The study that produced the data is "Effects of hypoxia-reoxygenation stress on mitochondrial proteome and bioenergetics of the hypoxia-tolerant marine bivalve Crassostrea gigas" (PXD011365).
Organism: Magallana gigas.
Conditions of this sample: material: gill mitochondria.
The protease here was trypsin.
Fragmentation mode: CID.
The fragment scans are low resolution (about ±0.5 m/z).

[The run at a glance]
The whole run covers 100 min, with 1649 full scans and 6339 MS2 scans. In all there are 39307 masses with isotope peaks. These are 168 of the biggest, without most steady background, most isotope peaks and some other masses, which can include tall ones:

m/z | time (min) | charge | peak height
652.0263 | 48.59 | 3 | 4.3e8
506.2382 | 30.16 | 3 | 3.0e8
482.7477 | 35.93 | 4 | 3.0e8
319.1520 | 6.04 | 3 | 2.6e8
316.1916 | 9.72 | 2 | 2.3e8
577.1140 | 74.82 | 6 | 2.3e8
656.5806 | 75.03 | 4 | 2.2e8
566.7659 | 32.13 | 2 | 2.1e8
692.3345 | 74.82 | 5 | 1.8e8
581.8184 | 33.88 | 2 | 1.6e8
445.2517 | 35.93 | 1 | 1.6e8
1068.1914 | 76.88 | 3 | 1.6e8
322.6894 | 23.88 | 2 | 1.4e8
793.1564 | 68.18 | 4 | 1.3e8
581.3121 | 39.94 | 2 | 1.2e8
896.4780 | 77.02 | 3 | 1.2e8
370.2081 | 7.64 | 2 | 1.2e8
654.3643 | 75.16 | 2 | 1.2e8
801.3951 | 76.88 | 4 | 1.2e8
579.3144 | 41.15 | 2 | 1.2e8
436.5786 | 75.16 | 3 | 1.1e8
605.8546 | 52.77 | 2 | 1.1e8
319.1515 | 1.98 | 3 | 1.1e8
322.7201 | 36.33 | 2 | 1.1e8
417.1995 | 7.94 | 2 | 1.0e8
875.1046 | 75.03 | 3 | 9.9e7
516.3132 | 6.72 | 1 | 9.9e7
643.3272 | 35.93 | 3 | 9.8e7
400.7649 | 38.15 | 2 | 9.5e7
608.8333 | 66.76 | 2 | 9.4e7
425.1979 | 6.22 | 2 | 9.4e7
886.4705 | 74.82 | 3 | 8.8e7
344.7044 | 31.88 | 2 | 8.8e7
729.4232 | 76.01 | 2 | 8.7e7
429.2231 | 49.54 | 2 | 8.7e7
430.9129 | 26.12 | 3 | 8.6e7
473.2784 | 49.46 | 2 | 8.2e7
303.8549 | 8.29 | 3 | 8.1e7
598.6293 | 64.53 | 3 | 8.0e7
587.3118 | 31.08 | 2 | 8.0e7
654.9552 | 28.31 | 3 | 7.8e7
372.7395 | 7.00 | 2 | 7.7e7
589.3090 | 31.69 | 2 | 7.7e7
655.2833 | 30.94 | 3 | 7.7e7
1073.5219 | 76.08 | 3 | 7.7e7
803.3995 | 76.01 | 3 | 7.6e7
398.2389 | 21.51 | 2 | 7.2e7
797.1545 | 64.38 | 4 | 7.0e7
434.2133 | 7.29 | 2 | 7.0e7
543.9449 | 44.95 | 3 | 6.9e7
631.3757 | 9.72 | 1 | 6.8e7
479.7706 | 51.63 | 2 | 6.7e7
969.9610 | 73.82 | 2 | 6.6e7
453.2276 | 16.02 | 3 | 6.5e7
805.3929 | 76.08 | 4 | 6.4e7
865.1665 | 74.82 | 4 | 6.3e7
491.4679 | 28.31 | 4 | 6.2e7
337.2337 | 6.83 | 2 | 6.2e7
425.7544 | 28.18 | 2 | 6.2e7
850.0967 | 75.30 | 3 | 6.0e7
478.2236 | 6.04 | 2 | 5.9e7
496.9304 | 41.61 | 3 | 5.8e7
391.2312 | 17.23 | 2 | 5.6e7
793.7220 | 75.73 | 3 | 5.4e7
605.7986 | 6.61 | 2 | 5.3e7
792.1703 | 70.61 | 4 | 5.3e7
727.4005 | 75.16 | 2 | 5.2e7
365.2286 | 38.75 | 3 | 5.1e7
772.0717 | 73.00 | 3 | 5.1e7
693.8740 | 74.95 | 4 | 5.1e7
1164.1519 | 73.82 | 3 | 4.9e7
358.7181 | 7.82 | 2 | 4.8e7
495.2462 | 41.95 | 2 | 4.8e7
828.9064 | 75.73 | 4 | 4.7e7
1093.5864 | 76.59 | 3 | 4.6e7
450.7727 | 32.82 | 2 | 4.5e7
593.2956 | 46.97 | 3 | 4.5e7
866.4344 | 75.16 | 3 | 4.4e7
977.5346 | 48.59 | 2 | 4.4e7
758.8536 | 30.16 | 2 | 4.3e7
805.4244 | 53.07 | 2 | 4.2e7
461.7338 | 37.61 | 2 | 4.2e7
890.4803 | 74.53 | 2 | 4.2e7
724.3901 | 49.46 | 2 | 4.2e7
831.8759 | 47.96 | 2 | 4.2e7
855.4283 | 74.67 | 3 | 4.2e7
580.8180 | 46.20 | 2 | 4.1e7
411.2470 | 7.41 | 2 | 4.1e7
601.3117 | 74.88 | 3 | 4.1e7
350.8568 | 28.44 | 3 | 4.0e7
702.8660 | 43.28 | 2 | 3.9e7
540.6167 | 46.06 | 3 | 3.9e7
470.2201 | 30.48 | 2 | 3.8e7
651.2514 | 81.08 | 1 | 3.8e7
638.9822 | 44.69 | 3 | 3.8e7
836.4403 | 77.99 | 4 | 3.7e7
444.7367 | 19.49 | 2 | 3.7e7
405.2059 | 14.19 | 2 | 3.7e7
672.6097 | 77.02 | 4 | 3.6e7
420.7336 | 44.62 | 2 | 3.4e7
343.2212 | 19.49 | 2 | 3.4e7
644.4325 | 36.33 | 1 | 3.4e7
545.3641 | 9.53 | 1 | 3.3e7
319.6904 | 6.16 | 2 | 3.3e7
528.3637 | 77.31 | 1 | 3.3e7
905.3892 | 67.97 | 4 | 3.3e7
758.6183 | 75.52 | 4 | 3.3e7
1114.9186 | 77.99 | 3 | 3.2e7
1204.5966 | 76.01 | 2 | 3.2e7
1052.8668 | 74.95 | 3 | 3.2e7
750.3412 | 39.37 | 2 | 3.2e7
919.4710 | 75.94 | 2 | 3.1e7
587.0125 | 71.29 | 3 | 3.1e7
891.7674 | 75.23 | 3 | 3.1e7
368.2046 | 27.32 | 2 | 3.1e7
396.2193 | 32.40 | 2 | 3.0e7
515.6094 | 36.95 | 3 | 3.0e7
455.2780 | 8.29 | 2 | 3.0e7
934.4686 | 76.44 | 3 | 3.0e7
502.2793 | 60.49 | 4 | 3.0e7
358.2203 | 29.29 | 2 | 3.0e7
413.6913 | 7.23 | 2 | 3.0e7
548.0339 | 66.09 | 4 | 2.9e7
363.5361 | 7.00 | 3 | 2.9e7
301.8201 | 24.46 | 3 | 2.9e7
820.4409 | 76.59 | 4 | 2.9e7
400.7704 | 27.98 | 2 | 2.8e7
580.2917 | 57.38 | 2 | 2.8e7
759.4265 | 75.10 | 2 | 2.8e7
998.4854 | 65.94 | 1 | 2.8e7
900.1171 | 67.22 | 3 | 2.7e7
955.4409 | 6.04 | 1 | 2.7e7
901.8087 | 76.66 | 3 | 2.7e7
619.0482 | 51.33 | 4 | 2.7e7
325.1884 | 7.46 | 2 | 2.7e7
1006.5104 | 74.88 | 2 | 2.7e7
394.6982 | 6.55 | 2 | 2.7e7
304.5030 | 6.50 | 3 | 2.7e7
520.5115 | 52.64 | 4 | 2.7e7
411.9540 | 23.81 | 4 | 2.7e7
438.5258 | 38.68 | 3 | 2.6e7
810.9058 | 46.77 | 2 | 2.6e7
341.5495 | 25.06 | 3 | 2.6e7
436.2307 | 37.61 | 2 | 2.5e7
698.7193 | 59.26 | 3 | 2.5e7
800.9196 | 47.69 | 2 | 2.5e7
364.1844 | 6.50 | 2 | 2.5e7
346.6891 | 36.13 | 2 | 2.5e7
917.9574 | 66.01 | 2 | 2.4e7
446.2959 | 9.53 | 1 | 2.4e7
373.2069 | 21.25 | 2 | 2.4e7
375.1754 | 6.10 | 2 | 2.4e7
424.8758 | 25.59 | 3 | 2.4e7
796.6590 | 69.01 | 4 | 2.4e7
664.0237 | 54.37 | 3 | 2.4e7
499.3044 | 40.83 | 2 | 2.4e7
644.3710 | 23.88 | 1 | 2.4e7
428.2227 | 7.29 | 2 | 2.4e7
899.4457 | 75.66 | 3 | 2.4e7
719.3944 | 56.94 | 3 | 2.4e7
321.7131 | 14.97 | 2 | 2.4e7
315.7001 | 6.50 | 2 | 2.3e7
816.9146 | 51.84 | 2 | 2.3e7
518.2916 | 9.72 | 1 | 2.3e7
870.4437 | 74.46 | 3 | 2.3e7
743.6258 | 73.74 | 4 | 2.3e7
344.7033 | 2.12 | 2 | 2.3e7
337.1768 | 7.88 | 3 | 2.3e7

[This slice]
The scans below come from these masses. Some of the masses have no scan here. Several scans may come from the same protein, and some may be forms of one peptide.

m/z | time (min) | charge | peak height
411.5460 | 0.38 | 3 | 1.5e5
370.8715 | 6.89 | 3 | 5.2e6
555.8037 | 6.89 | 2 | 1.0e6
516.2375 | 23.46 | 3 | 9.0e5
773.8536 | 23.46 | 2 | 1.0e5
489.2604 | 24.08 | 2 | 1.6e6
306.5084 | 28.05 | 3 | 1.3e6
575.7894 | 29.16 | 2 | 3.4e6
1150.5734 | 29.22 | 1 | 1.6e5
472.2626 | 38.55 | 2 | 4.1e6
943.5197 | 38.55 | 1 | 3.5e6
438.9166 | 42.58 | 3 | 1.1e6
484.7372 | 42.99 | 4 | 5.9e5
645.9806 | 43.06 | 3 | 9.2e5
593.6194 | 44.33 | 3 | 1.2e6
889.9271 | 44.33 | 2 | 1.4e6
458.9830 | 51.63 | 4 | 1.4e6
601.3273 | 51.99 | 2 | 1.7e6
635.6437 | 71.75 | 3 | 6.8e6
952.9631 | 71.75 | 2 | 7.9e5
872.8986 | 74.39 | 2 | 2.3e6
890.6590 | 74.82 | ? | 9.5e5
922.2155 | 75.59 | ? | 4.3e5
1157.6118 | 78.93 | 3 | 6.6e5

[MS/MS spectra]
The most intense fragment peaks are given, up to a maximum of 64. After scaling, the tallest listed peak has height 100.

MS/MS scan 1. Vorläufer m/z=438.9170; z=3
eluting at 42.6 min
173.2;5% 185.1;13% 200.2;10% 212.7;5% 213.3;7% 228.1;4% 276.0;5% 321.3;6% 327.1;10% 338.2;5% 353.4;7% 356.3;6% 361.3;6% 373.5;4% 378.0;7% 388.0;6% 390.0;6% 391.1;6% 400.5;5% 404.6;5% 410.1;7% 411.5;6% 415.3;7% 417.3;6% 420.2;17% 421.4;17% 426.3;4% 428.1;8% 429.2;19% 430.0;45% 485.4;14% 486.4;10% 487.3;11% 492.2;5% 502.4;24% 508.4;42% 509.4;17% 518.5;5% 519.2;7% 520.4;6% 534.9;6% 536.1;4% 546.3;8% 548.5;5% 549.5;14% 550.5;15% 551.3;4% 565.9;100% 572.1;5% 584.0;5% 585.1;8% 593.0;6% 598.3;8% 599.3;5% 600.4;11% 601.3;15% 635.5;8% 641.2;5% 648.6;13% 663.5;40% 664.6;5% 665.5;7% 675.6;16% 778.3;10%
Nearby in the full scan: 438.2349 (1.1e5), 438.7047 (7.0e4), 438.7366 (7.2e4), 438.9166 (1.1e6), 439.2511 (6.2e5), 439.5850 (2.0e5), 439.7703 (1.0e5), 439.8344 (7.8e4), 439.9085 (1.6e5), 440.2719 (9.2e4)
Potential peptides:
1. LLAAQGSLDTAVR: 0.45
Protein: Protein transport protein Sec31A (A0A8W8L6S0, Magallana gigas), if the peptide is right
Peaks accounted for: y12 2+ = 601.3; b7 = 641.2; y3-H2O = 327.1; y4-NH3 = 429.2

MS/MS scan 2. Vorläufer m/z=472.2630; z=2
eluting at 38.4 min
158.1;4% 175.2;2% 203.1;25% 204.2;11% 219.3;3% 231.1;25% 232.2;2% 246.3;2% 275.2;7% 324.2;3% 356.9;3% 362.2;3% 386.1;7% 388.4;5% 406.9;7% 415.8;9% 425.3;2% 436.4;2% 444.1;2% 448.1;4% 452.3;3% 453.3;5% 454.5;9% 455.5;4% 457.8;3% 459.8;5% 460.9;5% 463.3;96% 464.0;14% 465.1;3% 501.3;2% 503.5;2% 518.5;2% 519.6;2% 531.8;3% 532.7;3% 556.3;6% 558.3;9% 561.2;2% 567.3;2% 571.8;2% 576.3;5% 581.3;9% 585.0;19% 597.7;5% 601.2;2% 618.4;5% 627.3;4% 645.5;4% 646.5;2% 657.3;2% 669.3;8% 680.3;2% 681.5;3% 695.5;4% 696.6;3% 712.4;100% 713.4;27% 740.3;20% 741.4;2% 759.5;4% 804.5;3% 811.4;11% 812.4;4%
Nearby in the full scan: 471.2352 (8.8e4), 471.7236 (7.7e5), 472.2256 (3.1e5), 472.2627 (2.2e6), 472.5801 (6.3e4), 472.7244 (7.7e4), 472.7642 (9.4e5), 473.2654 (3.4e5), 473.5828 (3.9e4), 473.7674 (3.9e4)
Potential peptides:
1. [Acetyl]-AANSGLLAGK: 0.99
Protein: Hydroxysteroid dehydrogenase-like protein 2 (A0A8W8IYS1, Magallana gigas)
Peaks accounted for: y3 +AGK = 275.2; y6 +GLL = 558.3; y7 +S = 645.5; y8 +N = 759.5; y9 2+ +A = 415.8; b4 = 386.1; b6 +GL = 556.3; b7 +L = 669.3; b8 +A = 740.3; y7-H2O = 627.3; b5-H2O = 425.3; prec-H2O 2+ = 463.3; y7 M+1 = 646.5

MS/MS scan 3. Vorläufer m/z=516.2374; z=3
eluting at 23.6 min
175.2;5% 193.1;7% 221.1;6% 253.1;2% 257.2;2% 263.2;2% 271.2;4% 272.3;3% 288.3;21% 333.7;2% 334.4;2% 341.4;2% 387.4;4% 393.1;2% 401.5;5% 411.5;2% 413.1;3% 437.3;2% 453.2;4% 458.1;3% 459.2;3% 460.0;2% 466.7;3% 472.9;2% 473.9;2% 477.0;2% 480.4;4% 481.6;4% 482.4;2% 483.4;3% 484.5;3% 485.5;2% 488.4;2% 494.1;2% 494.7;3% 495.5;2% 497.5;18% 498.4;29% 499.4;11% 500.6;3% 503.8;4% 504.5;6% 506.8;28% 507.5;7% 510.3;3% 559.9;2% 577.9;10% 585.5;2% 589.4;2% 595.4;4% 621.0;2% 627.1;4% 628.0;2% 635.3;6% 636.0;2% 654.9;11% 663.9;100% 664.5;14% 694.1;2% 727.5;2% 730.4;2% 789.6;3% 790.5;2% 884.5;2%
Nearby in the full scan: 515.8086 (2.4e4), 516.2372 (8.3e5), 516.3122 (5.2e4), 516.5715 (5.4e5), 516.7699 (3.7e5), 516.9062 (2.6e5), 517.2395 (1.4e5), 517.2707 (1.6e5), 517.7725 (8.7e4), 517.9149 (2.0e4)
Potential peptides:
1. GYGDSDKPSGVSSYK: 0.99
Protein: AB hydrolase-1 domain-containing protein (A0A8W8I399, Magallana gigas)
Peaks accounted for: y4 = 484.5; y8 2+ = 413.1; y9 2+ +K = 477.0; y11 2+ +SD = 577.9; y13 2+ +GD = 663.9; y14 3+ +Y = 497.5; b2 +GY = 221.1; b5 +GDS = 480.4; b6 +D = 595.4; y13-H2O 2+ = 654.9; a2 = 193.1

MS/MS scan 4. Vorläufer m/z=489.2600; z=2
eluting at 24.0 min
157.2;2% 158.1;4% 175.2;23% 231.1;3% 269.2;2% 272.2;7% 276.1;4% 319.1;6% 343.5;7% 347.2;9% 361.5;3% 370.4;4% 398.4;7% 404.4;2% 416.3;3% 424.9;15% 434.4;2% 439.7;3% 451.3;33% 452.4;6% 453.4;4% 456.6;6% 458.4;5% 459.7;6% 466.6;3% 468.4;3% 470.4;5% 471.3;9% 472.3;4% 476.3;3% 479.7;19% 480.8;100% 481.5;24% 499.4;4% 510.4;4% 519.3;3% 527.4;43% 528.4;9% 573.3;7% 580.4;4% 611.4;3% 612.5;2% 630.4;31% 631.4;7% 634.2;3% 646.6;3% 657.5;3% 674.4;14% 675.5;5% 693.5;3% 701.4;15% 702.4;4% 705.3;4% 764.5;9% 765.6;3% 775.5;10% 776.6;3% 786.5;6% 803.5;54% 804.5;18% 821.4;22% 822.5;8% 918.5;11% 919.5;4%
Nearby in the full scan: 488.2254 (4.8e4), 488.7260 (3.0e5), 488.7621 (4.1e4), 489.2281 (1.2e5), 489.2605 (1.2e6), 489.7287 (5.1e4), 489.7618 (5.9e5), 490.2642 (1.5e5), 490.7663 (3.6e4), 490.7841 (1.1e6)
Potential peptides: unknown

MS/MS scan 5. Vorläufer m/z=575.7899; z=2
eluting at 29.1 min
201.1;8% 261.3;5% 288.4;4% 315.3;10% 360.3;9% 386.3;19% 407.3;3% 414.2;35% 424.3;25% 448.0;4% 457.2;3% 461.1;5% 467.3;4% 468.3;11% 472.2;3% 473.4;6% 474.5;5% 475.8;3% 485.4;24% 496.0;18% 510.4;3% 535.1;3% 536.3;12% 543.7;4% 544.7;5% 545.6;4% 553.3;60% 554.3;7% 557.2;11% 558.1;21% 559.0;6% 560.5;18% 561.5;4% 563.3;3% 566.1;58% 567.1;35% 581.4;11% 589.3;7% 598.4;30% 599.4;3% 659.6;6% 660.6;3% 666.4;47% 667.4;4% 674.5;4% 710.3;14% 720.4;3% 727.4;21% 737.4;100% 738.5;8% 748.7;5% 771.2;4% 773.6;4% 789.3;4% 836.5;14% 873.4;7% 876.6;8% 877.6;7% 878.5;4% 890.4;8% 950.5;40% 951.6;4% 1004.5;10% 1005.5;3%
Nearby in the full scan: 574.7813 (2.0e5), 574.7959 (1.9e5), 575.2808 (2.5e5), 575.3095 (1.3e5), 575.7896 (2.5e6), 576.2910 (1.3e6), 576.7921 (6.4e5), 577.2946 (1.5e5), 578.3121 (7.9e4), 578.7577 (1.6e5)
Potential peptides:
1. AENVALEYNK: 0.99
Protein: Bacterial surface antigen (D15) domain-containing protein (A0A8W8MW13, Magallana gigas)
Peaks accounted for: y2 +NK = 261.3; y3 +Y = 424.3; y4 +E = 553.3; y5 +L = 666.4; y6 +A = 737.4; y7 +V = 836.5; y8 +N = 950.5; y8 2+ = 475.8; b2 +AE = 201.1; b3 +N = 315.3; b4 +V = 414.2; b5 +A = 485.4; b6 +L = 598.4; b7 +E = 727.4; b8 +Y = 890.4; b9 +N = 1004.5; y3-NH3 = 407.3; y4-NH3 = 536.3; y6-NH3 = 720.4; y6-H2O 2+ = 360.3; b5-H2O = 467.3; b5-NH3 = 468.3; b6-NH3 = 581.4; b8-NH3 = 873.4; a4 = 386.3; a5 = 457.2; y4 M+1 = 554.3; b6 M+1 = 599.4; y5 M+1 = 667.4; y6 M+1 = 738.5; y8 M+1 = 951.6; b9 M+1 = 1005.5

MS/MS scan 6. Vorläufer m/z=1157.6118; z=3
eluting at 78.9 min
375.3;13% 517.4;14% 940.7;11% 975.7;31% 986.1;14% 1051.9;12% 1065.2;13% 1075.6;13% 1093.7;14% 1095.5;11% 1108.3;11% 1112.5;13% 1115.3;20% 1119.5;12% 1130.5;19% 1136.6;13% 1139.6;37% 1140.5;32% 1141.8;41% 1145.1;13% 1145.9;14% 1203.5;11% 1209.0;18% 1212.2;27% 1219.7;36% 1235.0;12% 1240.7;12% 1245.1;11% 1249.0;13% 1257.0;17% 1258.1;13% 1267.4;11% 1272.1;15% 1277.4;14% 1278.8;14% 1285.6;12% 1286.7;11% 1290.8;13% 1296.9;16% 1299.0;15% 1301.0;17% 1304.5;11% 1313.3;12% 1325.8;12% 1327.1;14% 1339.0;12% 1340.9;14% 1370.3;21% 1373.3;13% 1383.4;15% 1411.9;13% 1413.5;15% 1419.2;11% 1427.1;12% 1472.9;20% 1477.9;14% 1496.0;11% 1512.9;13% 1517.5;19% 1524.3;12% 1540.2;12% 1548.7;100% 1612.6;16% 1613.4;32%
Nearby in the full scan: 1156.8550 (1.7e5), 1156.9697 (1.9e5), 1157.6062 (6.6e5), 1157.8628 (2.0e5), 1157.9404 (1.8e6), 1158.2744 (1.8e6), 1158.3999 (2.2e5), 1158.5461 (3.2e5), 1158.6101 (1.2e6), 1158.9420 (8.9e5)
Potential peptides:
1. GMIWNTDLVETLELQNLMINALQTIVAAEAR: 0.35
Protein: Succinate dehydrogenase [ubiquinone] flavoprotein subunit, mitochondrial (A0A8W8N2K5, Magallana gigas), if the peptide is right
Peaks accounted for: y3 +EAR = 375.3; y5 +AA = 517.4; y12 = 1257.0; b17 2+ = 986.1; b18 2+ +M = 1051.9; b19 2+ +I = 1108.3; b26 2+ = 1477.9; b28 2+ +AA = 1548.7; b29 2+ +E = 1613.4; y9-H2O = 940.7; b10-H2O = 1141.8; b28-H2O 2+ = 1540.2; y12 M+1 = 1258.1

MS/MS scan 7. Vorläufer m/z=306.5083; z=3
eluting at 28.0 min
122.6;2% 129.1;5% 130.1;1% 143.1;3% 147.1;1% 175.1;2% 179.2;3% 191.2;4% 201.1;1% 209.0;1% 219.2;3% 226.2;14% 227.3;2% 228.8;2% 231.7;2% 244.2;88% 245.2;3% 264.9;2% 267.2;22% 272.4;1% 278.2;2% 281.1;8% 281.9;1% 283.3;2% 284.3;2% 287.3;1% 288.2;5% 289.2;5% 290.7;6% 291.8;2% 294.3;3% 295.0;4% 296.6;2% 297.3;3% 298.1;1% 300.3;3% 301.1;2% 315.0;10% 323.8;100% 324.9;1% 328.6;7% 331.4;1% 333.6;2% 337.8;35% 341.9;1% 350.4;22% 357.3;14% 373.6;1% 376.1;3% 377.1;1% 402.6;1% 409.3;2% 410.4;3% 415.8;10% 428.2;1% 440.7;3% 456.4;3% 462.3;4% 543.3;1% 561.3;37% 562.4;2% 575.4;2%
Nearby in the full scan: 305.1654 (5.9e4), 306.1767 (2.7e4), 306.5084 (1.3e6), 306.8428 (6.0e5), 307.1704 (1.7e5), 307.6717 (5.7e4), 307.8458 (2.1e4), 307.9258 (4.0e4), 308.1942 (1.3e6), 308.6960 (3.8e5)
Potential peptides:
1. SMKDVLPK: 0.90
Protein: Sulfide:quinone oxidoreductase, mitochondrial (A0A8W8NM90, Magallana gigas)
Peaks accounted for: y2 +PK = 244.2; y3 +L = 357.3; y3 2+ = 179.2; y4 +V = 456.4; y4 2+ = 228.8; y6 2+ +KD = 350.4; y7 2+ +M = 415.8; b2 +SM = 219.2; b4 +KD = 462.3; b4 2+ = 231.7; b5 +V = 561.3; b5 2+ = 281.1; b6 2+ +L = 337.8; y2-H2O = 226.2; a2 = 191.2; b5 M+1 = 562.4

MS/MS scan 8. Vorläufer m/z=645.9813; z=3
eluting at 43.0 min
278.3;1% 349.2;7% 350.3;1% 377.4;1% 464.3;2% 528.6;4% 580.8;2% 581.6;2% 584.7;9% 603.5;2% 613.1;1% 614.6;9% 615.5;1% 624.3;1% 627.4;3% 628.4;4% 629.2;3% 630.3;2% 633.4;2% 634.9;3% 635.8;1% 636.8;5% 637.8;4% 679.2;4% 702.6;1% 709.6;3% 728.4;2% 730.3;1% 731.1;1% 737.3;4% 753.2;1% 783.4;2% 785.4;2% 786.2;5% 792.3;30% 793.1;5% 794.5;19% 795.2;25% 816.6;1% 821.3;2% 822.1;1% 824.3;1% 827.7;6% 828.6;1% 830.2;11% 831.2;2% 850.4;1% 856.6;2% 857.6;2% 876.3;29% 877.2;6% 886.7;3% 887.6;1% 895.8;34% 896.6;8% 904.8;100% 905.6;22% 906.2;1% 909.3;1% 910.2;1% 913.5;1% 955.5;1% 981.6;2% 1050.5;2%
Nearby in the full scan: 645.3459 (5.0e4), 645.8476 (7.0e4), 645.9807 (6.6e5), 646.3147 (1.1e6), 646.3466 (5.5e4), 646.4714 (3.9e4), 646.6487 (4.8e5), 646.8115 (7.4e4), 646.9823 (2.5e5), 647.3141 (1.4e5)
Potential peptides:
1. KGPAPEEFVMTREDAMK: 0.99
Protein: 2-hydroxyacyl-CoA lyase 2 (A0A8W8MXH2, Magallana gigas)
Peaks accounted for: y3 +AMK = 349.2; y8 = 981.6; y10 2+ +FV = 614.6; y13 2+ +PEE = 792.3; y14 2+ +A = 827.7; y15 2+ +P = 876.3; y15 3+ = 584.7; y16 2+ +G = 904.8; b8 = 856.6; b14 2+ = 794.5; b15 2+ +A = 830.2; b16 2+ +M = 895.8; b14-H2O 2+ = 785.4; y3 M+1 = 350.3

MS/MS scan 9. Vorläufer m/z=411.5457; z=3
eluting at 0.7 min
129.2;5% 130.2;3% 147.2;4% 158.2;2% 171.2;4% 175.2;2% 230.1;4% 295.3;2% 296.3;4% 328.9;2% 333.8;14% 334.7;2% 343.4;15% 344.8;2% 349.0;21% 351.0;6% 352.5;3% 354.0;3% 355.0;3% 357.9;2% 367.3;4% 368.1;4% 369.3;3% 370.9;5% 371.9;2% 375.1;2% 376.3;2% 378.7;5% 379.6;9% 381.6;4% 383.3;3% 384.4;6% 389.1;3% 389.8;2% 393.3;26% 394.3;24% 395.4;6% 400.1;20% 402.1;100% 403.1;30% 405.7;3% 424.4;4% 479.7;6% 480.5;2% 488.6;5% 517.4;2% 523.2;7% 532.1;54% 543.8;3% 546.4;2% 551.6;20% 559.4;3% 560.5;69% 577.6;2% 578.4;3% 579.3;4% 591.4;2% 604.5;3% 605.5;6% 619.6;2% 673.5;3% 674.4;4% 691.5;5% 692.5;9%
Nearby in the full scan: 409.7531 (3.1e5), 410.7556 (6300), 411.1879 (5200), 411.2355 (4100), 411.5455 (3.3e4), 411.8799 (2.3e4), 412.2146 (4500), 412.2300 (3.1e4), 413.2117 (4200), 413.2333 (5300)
Potential peptides:
1. LGSQNNSKQEK: 0.85
Protein: 2-hydroxyacyl-CoA lyase 2 (A0A8W8MXH2, Magallana gigas)
Peaks accounted for: y1 +K = 147.2; y10 2+ = 560.5; b2 +LG = 171.2; y9-H2O 3+ = 349.0; y10-H2O 2+ = 551.6; y9 2+ or y4 = 532.1

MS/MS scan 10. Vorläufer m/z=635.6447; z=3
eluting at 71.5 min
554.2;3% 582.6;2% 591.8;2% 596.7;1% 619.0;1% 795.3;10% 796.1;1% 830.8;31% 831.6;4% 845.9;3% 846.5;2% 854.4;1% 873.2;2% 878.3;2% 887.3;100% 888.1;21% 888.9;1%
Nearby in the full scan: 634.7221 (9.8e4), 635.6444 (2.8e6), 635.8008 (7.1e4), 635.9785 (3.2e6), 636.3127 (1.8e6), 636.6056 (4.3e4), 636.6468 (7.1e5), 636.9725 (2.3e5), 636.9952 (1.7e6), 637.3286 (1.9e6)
Potential peptides:
1. TPVENKEDFMHFLAIN: 0.99
Protein: 2-hydroxyacyl-CoA lyase 2 (A0A8W8MXH2, Magallana gigas)
Peaks accounted for: b14 2+ = 830.8; b15 2+ +I = 887.3; b15 3+ = 591.8; b13 2+ or y13-H2O 2+ = 795.3

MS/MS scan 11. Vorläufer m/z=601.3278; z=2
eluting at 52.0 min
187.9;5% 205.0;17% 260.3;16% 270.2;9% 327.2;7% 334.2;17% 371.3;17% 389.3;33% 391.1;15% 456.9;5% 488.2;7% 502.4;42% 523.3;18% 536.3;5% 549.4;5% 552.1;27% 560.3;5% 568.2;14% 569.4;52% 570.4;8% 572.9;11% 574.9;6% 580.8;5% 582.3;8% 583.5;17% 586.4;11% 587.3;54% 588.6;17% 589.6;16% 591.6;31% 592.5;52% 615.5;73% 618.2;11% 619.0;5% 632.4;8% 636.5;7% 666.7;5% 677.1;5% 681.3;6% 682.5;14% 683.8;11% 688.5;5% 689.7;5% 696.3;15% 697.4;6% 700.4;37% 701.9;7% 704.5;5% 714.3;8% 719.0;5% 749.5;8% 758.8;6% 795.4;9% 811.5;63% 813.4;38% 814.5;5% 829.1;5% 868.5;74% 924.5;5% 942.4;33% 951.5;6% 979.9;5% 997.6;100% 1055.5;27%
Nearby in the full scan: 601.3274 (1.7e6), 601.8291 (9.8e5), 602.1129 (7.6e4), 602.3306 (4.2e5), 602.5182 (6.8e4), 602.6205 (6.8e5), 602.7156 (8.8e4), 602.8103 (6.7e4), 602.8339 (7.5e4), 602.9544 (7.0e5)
Potential peptides:
1. GM[Oxidation]EGPVLLEIK: 0.99
Protein: 2-hydroxyacyl-CoA lyase 2 (A0A8W8MXH2, Magallana gigas)
Peaks accounted for: y2 +IK = 260.3; y3 +E = 389.3; y4 +L = 502.4; y5 +L = 615.5; y6 +V = 714.3; y7 +P = 811.5; y8 +G = 868.5; y9 +E = 997.6; y10 2+ +M[Oxidation] = 572.9; b2 +GM[Oxidation] = 205.0; b3 +E = 334.2; b4 +G = 391.1; b5 +P = 488.2; b6 +V = 587.3; b7 +L = 700.4; b8 +L = 813.4; b9 +E = 942.4; b10 +I = 1055.5; y3-H2O = 371.3; b8-H2O = 795.4; b9-H2O = 924.5; prec-H2O 2+ = 592.5; b8 M+1 = 814.5

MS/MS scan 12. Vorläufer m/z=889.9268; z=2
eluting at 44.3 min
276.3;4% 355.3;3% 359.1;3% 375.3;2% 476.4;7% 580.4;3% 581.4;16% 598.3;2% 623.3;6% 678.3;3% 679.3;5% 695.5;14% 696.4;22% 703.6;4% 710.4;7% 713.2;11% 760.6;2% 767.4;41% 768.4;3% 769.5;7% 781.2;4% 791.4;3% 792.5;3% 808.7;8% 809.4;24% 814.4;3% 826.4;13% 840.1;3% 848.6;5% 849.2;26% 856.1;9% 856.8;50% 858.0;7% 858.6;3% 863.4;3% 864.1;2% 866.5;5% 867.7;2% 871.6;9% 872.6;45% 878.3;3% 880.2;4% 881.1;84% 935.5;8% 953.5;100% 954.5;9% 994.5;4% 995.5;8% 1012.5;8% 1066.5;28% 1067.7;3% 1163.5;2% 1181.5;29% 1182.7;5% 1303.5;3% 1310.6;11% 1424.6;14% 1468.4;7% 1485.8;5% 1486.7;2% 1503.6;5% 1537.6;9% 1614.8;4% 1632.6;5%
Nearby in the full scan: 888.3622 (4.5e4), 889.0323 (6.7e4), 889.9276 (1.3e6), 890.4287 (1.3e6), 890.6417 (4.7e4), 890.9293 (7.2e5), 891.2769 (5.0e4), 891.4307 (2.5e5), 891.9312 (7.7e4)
Potential peptides:
1. QLLNEDIGEGSM[Oxidation]TVEK: 0.99
Protein: Transgelin (A0A8W8LEQ3, Magallana gigas)
Peaks accounted for: y2 +EK = 276.3; y3 +V = 375.3; y4 +T = 476.4; y5 +M[Oxidation] = 623.3; y6 +S = 710.4; y7 +G = 767.4; y9 +GE = 953.5; y10 +I = 1066.5; y11 +D = 1181.5; y12 +E = 1310.6; y13 +N = 1424.6; y14 +L = 1537.6; y14 2+ = 769.5; b3 +QLL = 355.3; b5 +NE = 598.3; b7 +DI = 826.4; b9 +GE = 1012.5; b12 +GSM[Oxidation] = 1303.5; b14 +TV = 1503.6; y8-H2O = 878.3; y9-H2O = 935.5; y11-H2O = 1163.5; b5-H2O = 580.4; b5-NH3 = 581.4; b6-NH3 = 696.4; b7-NH3 = 809.4; b8-NH3 = 866.5; b9-H2O = 994.5; b9-NH3 = 995.5; b14-H2O = 1485.8; b15-H2O = 1614.8; b6 or y13 2+ = 713.2; prec-H2O 2+ = 881.1; y7 M+1 = 768.4; y9 M+1 = 954.5; y10 M+1 = 1067.7; y11 M+1 = 1182.7

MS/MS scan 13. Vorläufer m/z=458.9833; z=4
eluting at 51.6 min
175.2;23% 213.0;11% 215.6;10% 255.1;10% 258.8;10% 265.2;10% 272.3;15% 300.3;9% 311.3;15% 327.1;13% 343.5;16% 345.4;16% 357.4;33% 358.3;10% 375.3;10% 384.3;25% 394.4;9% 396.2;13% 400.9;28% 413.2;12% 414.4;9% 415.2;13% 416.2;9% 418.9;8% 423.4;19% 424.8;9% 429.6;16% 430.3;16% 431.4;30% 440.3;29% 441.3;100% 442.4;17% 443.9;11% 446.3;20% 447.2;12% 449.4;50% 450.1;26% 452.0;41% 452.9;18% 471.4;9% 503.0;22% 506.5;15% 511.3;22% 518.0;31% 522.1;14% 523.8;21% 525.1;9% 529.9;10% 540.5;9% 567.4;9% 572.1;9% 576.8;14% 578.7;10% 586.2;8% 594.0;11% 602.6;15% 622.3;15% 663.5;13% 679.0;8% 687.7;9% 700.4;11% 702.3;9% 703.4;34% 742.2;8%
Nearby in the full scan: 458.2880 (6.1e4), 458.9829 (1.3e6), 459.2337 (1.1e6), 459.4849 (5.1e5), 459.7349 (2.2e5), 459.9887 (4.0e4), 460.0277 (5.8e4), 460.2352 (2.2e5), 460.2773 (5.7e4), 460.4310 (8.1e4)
Potential peptides: no peptide assigned

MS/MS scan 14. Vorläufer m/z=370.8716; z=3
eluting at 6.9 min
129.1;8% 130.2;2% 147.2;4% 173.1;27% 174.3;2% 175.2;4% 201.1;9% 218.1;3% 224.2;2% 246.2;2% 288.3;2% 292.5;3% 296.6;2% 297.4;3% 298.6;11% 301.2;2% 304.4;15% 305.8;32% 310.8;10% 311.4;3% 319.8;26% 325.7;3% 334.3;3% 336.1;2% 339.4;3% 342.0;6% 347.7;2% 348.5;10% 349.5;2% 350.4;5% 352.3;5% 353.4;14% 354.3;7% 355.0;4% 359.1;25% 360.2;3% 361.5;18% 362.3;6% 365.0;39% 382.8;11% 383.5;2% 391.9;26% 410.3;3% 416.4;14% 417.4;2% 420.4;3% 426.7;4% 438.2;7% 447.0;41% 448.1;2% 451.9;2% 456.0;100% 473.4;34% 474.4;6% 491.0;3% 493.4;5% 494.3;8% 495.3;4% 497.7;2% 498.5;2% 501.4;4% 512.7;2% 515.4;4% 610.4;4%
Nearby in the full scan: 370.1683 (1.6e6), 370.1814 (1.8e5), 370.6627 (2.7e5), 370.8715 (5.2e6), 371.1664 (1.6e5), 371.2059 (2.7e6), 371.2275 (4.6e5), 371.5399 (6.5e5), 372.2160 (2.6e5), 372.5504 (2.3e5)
Potential peptides:
1. SLKGDHGGALR: 0.99
Protein: Bacterial surface antigen (D15) domain-containing protein (A0A8W8MW13, Magallana gigas)
Peaks accounted for: y1 +R = 175.2; y2 +L = 288.3; y3 +A = 359.1; y4 +G = 416.4; y5 +G = 473.4; y6 +H = 610.4; y6 2+ = 305.8; y8 2+ +GD = 391.9; y9 2+ +K = 456.0; y9 3+ = 304.4; b2 +SL = 201.1; b5 +KGD = 501.4; b6 2+ +H = 319.8; b7 2+ +G = 348.5; y8-H2O 2+ = 382.8; b6-H2O 2+ = 310.8; a2 = 173.1; a3 = 301.2; prec-H2O 3+ = 365.0; y3 M+1 = 360.2; y4 M+1 = 417.4; y5 M+1 = 474.4

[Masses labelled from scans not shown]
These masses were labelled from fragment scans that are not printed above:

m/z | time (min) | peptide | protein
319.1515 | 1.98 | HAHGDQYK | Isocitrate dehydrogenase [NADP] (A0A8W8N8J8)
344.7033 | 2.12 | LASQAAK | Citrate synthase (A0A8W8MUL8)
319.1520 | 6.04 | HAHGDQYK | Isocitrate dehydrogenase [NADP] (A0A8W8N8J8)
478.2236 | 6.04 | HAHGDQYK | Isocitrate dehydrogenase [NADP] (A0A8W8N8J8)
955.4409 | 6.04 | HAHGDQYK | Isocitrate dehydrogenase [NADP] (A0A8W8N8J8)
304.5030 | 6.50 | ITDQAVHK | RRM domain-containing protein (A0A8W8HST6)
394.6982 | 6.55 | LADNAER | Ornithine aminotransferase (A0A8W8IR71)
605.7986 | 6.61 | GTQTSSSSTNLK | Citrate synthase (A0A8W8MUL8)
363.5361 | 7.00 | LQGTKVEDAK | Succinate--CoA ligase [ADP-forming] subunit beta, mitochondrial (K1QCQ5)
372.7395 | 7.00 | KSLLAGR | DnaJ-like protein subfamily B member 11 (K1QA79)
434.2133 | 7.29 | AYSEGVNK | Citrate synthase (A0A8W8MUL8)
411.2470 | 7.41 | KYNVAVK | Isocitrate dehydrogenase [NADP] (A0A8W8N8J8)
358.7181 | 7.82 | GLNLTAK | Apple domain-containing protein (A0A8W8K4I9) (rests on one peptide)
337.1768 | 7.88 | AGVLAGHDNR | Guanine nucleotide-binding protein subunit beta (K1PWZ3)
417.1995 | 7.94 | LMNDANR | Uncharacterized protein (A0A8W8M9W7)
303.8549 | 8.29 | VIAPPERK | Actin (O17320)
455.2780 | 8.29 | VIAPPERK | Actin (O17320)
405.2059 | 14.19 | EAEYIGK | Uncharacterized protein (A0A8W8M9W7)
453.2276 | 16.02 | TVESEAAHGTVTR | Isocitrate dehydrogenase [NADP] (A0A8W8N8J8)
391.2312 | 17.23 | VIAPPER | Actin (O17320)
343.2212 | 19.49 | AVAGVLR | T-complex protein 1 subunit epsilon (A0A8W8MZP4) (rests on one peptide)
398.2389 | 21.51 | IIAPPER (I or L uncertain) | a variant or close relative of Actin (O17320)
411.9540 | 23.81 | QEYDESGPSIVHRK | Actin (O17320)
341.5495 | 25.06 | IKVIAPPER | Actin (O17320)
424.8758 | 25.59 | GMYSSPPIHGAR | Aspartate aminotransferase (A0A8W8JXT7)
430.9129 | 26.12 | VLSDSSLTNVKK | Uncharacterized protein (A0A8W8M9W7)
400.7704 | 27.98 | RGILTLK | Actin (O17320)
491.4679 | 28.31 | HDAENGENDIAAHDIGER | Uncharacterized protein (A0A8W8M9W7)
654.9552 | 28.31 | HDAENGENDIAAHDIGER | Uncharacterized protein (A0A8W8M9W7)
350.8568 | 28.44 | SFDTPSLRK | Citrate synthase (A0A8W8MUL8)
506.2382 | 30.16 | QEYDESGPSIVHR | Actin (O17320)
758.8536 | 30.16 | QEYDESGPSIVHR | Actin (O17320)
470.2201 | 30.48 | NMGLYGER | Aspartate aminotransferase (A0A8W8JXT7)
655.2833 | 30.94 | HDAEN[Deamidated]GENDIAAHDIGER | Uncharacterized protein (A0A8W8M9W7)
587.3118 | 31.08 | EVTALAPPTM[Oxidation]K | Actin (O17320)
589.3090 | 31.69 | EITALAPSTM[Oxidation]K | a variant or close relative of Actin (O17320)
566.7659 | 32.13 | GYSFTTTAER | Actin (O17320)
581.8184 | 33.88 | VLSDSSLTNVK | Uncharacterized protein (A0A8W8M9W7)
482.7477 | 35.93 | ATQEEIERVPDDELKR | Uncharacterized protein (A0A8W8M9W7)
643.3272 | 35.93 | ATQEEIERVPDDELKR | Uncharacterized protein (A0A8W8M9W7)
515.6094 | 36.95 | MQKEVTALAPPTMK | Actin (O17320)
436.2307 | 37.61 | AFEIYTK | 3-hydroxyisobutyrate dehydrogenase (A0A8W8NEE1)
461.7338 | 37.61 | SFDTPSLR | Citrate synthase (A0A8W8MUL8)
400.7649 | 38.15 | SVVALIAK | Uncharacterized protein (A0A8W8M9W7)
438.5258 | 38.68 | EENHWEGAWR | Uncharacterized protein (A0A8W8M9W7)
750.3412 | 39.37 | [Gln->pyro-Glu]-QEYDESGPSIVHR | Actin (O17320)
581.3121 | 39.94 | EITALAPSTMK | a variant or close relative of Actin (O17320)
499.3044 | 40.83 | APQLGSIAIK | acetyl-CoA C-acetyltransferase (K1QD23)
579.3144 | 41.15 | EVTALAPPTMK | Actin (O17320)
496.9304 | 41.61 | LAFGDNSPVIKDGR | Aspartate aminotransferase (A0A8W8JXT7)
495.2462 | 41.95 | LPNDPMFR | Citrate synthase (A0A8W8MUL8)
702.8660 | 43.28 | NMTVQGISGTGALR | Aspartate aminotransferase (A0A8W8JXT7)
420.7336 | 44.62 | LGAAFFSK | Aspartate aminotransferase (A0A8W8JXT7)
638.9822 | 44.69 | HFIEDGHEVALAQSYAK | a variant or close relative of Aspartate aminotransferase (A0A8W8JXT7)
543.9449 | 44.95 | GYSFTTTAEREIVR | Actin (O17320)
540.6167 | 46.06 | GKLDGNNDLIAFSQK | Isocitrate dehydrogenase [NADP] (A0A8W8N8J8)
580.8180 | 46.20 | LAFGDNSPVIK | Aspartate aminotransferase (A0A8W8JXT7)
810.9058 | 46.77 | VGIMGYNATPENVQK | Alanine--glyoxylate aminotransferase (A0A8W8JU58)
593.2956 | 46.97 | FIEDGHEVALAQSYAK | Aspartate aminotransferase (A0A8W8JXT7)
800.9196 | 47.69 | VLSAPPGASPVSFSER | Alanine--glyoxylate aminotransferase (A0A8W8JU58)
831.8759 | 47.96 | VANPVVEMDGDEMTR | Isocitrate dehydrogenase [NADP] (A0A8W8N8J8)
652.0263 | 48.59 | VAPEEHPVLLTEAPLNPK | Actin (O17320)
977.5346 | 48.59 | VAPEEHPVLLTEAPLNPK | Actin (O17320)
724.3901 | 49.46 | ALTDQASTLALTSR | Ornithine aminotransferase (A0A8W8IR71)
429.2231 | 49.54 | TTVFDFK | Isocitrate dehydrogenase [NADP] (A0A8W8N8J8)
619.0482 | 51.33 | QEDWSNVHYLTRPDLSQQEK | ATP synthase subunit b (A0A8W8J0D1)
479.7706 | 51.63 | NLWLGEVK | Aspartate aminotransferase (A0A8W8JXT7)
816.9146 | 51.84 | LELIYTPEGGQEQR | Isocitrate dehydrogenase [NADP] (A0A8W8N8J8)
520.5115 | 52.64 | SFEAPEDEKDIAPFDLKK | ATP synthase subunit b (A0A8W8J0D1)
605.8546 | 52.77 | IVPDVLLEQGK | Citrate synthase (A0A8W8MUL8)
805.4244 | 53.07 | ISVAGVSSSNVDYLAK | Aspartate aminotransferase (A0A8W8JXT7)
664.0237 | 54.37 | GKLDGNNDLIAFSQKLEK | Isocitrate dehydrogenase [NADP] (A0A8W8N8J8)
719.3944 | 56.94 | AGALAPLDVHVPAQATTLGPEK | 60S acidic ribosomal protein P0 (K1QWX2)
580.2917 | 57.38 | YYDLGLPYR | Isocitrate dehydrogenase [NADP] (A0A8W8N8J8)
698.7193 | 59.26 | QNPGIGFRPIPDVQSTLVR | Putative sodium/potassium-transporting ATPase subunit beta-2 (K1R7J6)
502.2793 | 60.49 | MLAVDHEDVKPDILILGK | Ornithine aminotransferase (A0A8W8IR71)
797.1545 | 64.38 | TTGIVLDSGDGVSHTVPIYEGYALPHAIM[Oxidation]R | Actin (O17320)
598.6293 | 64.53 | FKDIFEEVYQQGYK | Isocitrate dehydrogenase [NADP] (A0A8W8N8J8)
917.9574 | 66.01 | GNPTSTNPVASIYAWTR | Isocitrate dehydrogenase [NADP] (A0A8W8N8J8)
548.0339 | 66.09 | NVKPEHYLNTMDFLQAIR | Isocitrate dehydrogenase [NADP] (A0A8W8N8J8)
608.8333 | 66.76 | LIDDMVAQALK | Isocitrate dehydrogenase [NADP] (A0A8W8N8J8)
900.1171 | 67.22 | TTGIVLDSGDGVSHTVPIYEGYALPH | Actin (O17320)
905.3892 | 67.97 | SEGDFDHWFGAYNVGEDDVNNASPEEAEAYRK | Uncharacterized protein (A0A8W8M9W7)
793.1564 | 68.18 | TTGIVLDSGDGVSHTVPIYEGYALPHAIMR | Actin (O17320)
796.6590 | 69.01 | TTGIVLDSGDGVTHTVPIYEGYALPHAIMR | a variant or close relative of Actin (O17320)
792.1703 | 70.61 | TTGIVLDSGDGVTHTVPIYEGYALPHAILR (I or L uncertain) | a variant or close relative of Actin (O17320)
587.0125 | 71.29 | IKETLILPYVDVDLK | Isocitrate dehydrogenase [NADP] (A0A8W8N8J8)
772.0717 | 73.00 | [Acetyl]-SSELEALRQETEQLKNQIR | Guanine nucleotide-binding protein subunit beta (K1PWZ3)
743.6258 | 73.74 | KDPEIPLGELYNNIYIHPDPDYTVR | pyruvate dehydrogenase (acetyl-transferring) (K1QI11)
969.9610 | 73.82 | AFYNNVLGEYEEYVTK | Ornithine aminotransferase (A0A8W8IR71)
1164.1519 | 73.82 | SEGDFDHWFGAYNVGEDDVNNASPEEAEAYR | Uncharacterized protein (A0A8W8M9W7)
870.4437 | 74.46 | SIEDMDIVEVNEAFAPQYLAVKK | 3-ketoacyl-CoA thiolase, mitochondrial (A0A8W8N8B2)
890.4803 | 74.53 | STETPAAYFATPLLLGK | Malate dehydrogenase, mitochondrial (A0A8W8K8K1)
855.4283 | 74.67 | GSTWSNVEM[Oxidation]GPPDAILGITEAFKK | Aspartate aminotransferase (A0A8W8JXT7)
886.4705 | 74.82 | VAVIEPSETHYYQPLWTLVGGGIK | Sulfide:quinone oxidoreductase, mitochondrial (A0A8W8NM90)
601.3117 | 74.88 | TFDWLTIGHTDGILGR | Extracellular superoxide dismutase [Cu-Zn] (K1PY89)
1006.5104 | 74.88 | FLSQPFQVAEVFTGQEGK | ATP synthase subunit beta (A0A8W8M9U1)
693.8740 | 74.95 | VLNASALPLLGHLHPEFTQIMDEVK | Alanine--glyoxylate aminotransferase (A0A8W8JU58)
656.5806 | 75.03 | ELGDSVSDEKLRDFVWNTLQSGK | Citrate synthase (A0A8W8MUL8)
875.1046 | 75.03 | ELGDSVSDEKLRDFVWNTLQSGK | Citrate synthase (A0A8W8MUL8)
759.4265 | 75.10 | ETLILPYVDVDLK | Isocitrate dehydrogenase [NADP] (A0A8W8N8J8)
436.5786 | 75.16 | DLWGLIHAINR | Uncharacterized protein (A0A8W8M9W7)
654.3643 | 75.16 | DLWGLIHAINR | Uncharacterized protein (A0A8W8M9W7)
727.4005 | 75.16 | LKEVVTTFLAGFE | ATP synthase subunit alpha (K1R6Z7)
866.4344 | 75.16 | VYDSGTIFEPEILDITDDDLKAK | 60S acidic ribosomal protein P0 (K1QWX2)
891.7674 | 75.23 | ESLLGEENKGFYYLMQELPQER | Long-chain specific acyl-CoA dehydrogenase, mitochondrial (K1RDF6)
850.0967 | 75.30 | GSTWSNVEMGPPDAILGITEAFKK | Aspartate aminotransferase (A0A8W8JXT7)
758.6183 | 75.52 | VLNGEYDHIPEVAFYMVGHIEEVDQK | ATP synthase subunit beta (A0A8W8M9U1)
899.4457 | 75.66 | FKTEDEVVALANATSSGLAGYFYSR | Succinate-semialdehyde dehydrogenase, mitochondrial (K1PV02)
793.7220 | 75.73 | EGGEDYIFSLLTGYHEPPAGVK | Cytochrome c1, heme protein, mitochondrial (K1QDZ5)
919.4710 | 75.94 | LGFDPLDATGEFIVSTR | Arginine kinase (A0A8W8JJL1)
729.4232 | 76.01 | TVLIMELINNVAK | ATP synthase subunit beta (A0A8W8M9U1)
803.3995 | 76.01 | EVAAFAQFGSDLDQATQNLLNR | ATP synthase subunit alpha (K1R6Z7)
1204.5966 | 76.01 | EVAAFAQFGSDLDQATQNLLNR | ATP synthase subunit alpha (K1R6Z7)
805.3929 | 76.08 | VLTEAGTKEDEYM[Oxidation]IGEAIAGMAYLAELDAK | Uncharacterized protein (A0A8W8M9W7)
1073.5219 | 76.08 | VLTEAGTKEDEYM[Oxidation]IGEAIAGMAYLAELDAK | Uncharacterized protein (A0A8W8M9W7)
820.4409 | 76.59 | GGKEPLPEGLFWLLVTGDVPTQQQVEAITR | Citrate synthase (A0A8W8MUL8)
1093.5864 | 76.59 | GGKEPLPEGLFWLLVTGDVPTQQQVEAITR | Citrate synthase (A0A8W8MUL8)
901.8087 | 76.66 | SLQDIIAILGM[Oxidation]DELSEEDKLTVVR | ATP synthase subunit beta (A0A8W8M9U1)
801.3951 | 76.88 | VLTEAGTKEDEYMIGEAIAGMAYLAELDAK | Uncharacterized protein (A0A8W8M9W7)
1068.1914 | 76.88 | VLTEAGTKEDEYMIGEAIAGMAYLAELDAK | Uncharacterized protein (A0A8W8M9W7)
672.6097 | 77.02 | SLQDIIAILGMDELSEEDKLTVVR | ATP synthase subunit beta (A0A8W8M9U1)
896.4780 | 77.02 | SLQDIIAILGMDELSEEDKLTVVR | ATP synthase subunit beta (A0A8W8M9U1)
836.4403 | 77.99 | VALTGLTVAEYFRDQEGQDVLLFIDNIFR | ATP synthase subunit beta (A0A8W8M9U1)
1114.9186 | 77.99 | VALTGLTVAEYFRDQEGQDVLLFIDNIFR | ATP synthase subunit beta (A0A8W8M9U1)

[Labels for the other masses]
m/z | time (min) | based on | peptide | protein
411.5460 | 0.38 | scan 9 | LGSQNNSKQEK | 2-hydroxyacyl-CoA lyase 2 (A0A8W8MXH2)
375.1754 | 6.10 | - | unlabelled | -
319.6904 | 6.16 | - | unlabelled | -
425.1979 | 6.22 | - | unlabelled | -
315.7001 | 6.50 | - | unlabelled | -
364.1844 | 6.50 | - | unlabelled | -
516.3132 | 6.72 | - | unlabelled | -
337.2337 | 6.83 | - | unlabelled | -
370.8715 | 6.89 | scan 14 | SLKGDHGGALR | Bacterial surface antigen (D15) domain-containing protein (A0A8W8MW13)
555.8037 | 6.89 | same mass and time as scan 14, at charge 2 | SLKGDHGGALR | Bacterial surface antigen (D15) domain-containing protein (A0A8W8MW13)
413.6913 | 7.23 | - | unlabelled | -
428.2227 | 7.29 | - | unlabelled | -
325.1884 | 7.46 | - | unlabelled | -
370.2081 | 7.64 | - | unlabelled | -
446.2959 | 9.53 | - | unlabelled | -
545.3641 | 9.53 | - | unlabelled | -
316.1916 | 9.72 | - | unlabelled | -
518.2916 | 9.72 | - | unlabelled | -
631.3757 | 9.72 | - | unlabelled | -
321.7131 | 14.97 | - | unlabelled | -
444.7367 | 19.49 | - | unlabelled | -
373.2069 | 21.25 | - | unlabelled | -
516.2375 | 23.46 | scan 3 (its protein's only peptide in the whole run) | GYGDSDKPSGVSSYK | AB hydrolase-1 domain-containing protein (A0A8W8I399) (rests on one peptide)
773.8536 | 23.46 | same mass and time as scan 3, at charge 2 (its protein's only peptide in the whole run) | GYGDSDKPSGVSSYK | AB hydrolase-1 domain-containing protein (A0A8W8I399) (rests on one peptide)
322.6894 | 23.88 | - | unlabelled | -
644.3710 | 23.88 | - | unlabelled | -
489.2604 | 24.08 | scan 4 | unlabelled | -
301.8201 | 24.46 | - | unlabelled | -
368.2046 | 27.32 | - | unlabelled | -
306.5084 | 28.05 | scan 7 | SMKDVLPK | Sulfide:quinone oxidoreductase, mitochondrial (A0A8W8NM90)
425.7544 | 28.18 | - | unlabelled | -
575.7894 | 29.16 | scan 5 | AENVALEYNK | Bacterial surface antigen (D15) domain-containing protein (A0A8W8MW13)
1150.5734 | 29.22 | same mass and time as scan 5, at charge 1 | AENVALEYNK | Bacterial surface antigen (D15) domain-containing protein (A0A8W8MW13)
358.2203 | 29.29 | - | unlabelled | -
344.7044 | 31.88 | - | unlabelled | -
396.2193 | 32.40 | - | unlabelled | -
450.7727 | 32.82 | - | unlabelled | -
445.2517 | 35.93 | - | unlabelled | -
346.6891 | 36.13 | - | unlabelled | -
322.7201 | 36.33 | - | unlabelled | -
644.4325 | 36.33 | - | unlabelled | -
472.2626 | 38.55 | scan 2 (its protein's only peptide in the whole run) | [Acetyl]-AANSGLLAGK | Hydroxysteroid dehydrogenase-like protein 2 (A0A8W8IYS1) (rests on one peptide)
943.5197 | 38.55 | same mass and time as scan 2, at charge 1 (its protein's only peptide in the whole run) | [Acetyl]-AANSGLLAGK | Hydroxysteroid dehydrogenase-like protein 2 (A0A8W8IYS1) (rests on one peptide)
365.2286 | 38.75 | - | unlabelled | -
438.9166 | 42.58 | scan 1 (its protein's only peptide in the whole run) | LLAAQGSLDTAVR (only a guess) | Protein transport protein Sec31A (A0A8W8L6S0), if the peptide is right (rests on one peptide)
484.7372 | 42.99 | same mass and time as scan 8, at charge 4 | KGPAPEEFVMTREDAMK | 2-hydroxyacyl-CoA lyase 2 (A0A8W8MXH2)
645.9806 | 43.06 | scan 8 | KGPAPEEFVMTREDAMK | 2-hydroxyacyl-CoA lyase 2 (A0A8W8MXH2)
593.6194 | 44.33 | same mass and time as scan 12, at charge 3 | QLLNEDIGEGSM[Oxidation]TVEK | Transgelin (A0A8W8LEQ3)
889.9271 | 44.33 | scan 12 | QLLNEDIGEGSM[Oxidation]TVEK | Transgelin (A0A8W8LEQ3)
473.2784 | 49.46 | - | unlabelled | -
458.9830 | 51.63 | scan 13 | unlabelled | -
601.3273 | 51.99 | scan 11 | GM[Oxidation]EGPVLLEIK | 2-hydroxyacyl-CoA lyase 2 (A0A8W8MXH2)
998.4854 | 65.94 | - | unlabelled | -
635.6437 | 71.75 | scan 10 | TPVENKEDFMHFLAIN | 2-hydroxyacyl-CoA lyase 2 (A0A8W8MXH2)
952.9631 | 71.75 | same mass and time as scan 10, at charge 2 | TPVENKEDFMHFLAIN | 2-hydroxyacyl-CoA lyase 2 (A0A8W8MXH2)
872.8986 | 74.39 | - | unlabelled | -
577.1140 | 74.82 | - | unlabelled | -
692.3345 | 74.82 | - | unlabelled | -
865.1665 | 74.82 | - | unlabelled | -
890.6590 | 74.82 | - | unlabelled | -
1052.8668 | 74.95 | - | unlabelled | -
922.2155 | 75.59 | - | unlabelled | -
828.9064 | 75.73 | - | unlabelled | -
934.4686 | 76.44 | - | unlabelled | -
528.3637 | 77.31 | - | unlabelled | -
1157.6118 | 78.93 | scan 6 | GMIWNTDLVETLELQNLMINALQTIVAAEAR (only a guess) | Succinate dehydrogenase [ubiquinone] flavoprotein subunit, mitochondrial (A0A8W8N2K5), if the peptide is right
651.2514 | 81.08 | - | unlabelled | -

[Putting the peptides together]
- Scans 5 and 14: 2 peptides of Bacterial surface antigen (D15) domain-containing protein (A0A8W8MW13, Magallana gigas). These scans cover residues 128-148 of its 442 residues.
- Scans 8, 9, 10 and 11: 4 peptides of 2-hydroxyacyl-CoA lyase 2 (A0A8W8MXH2, Magallana gigas). These scans cover residues 48-58, 255-271, 419-429 and 444-459 of its 459 residues.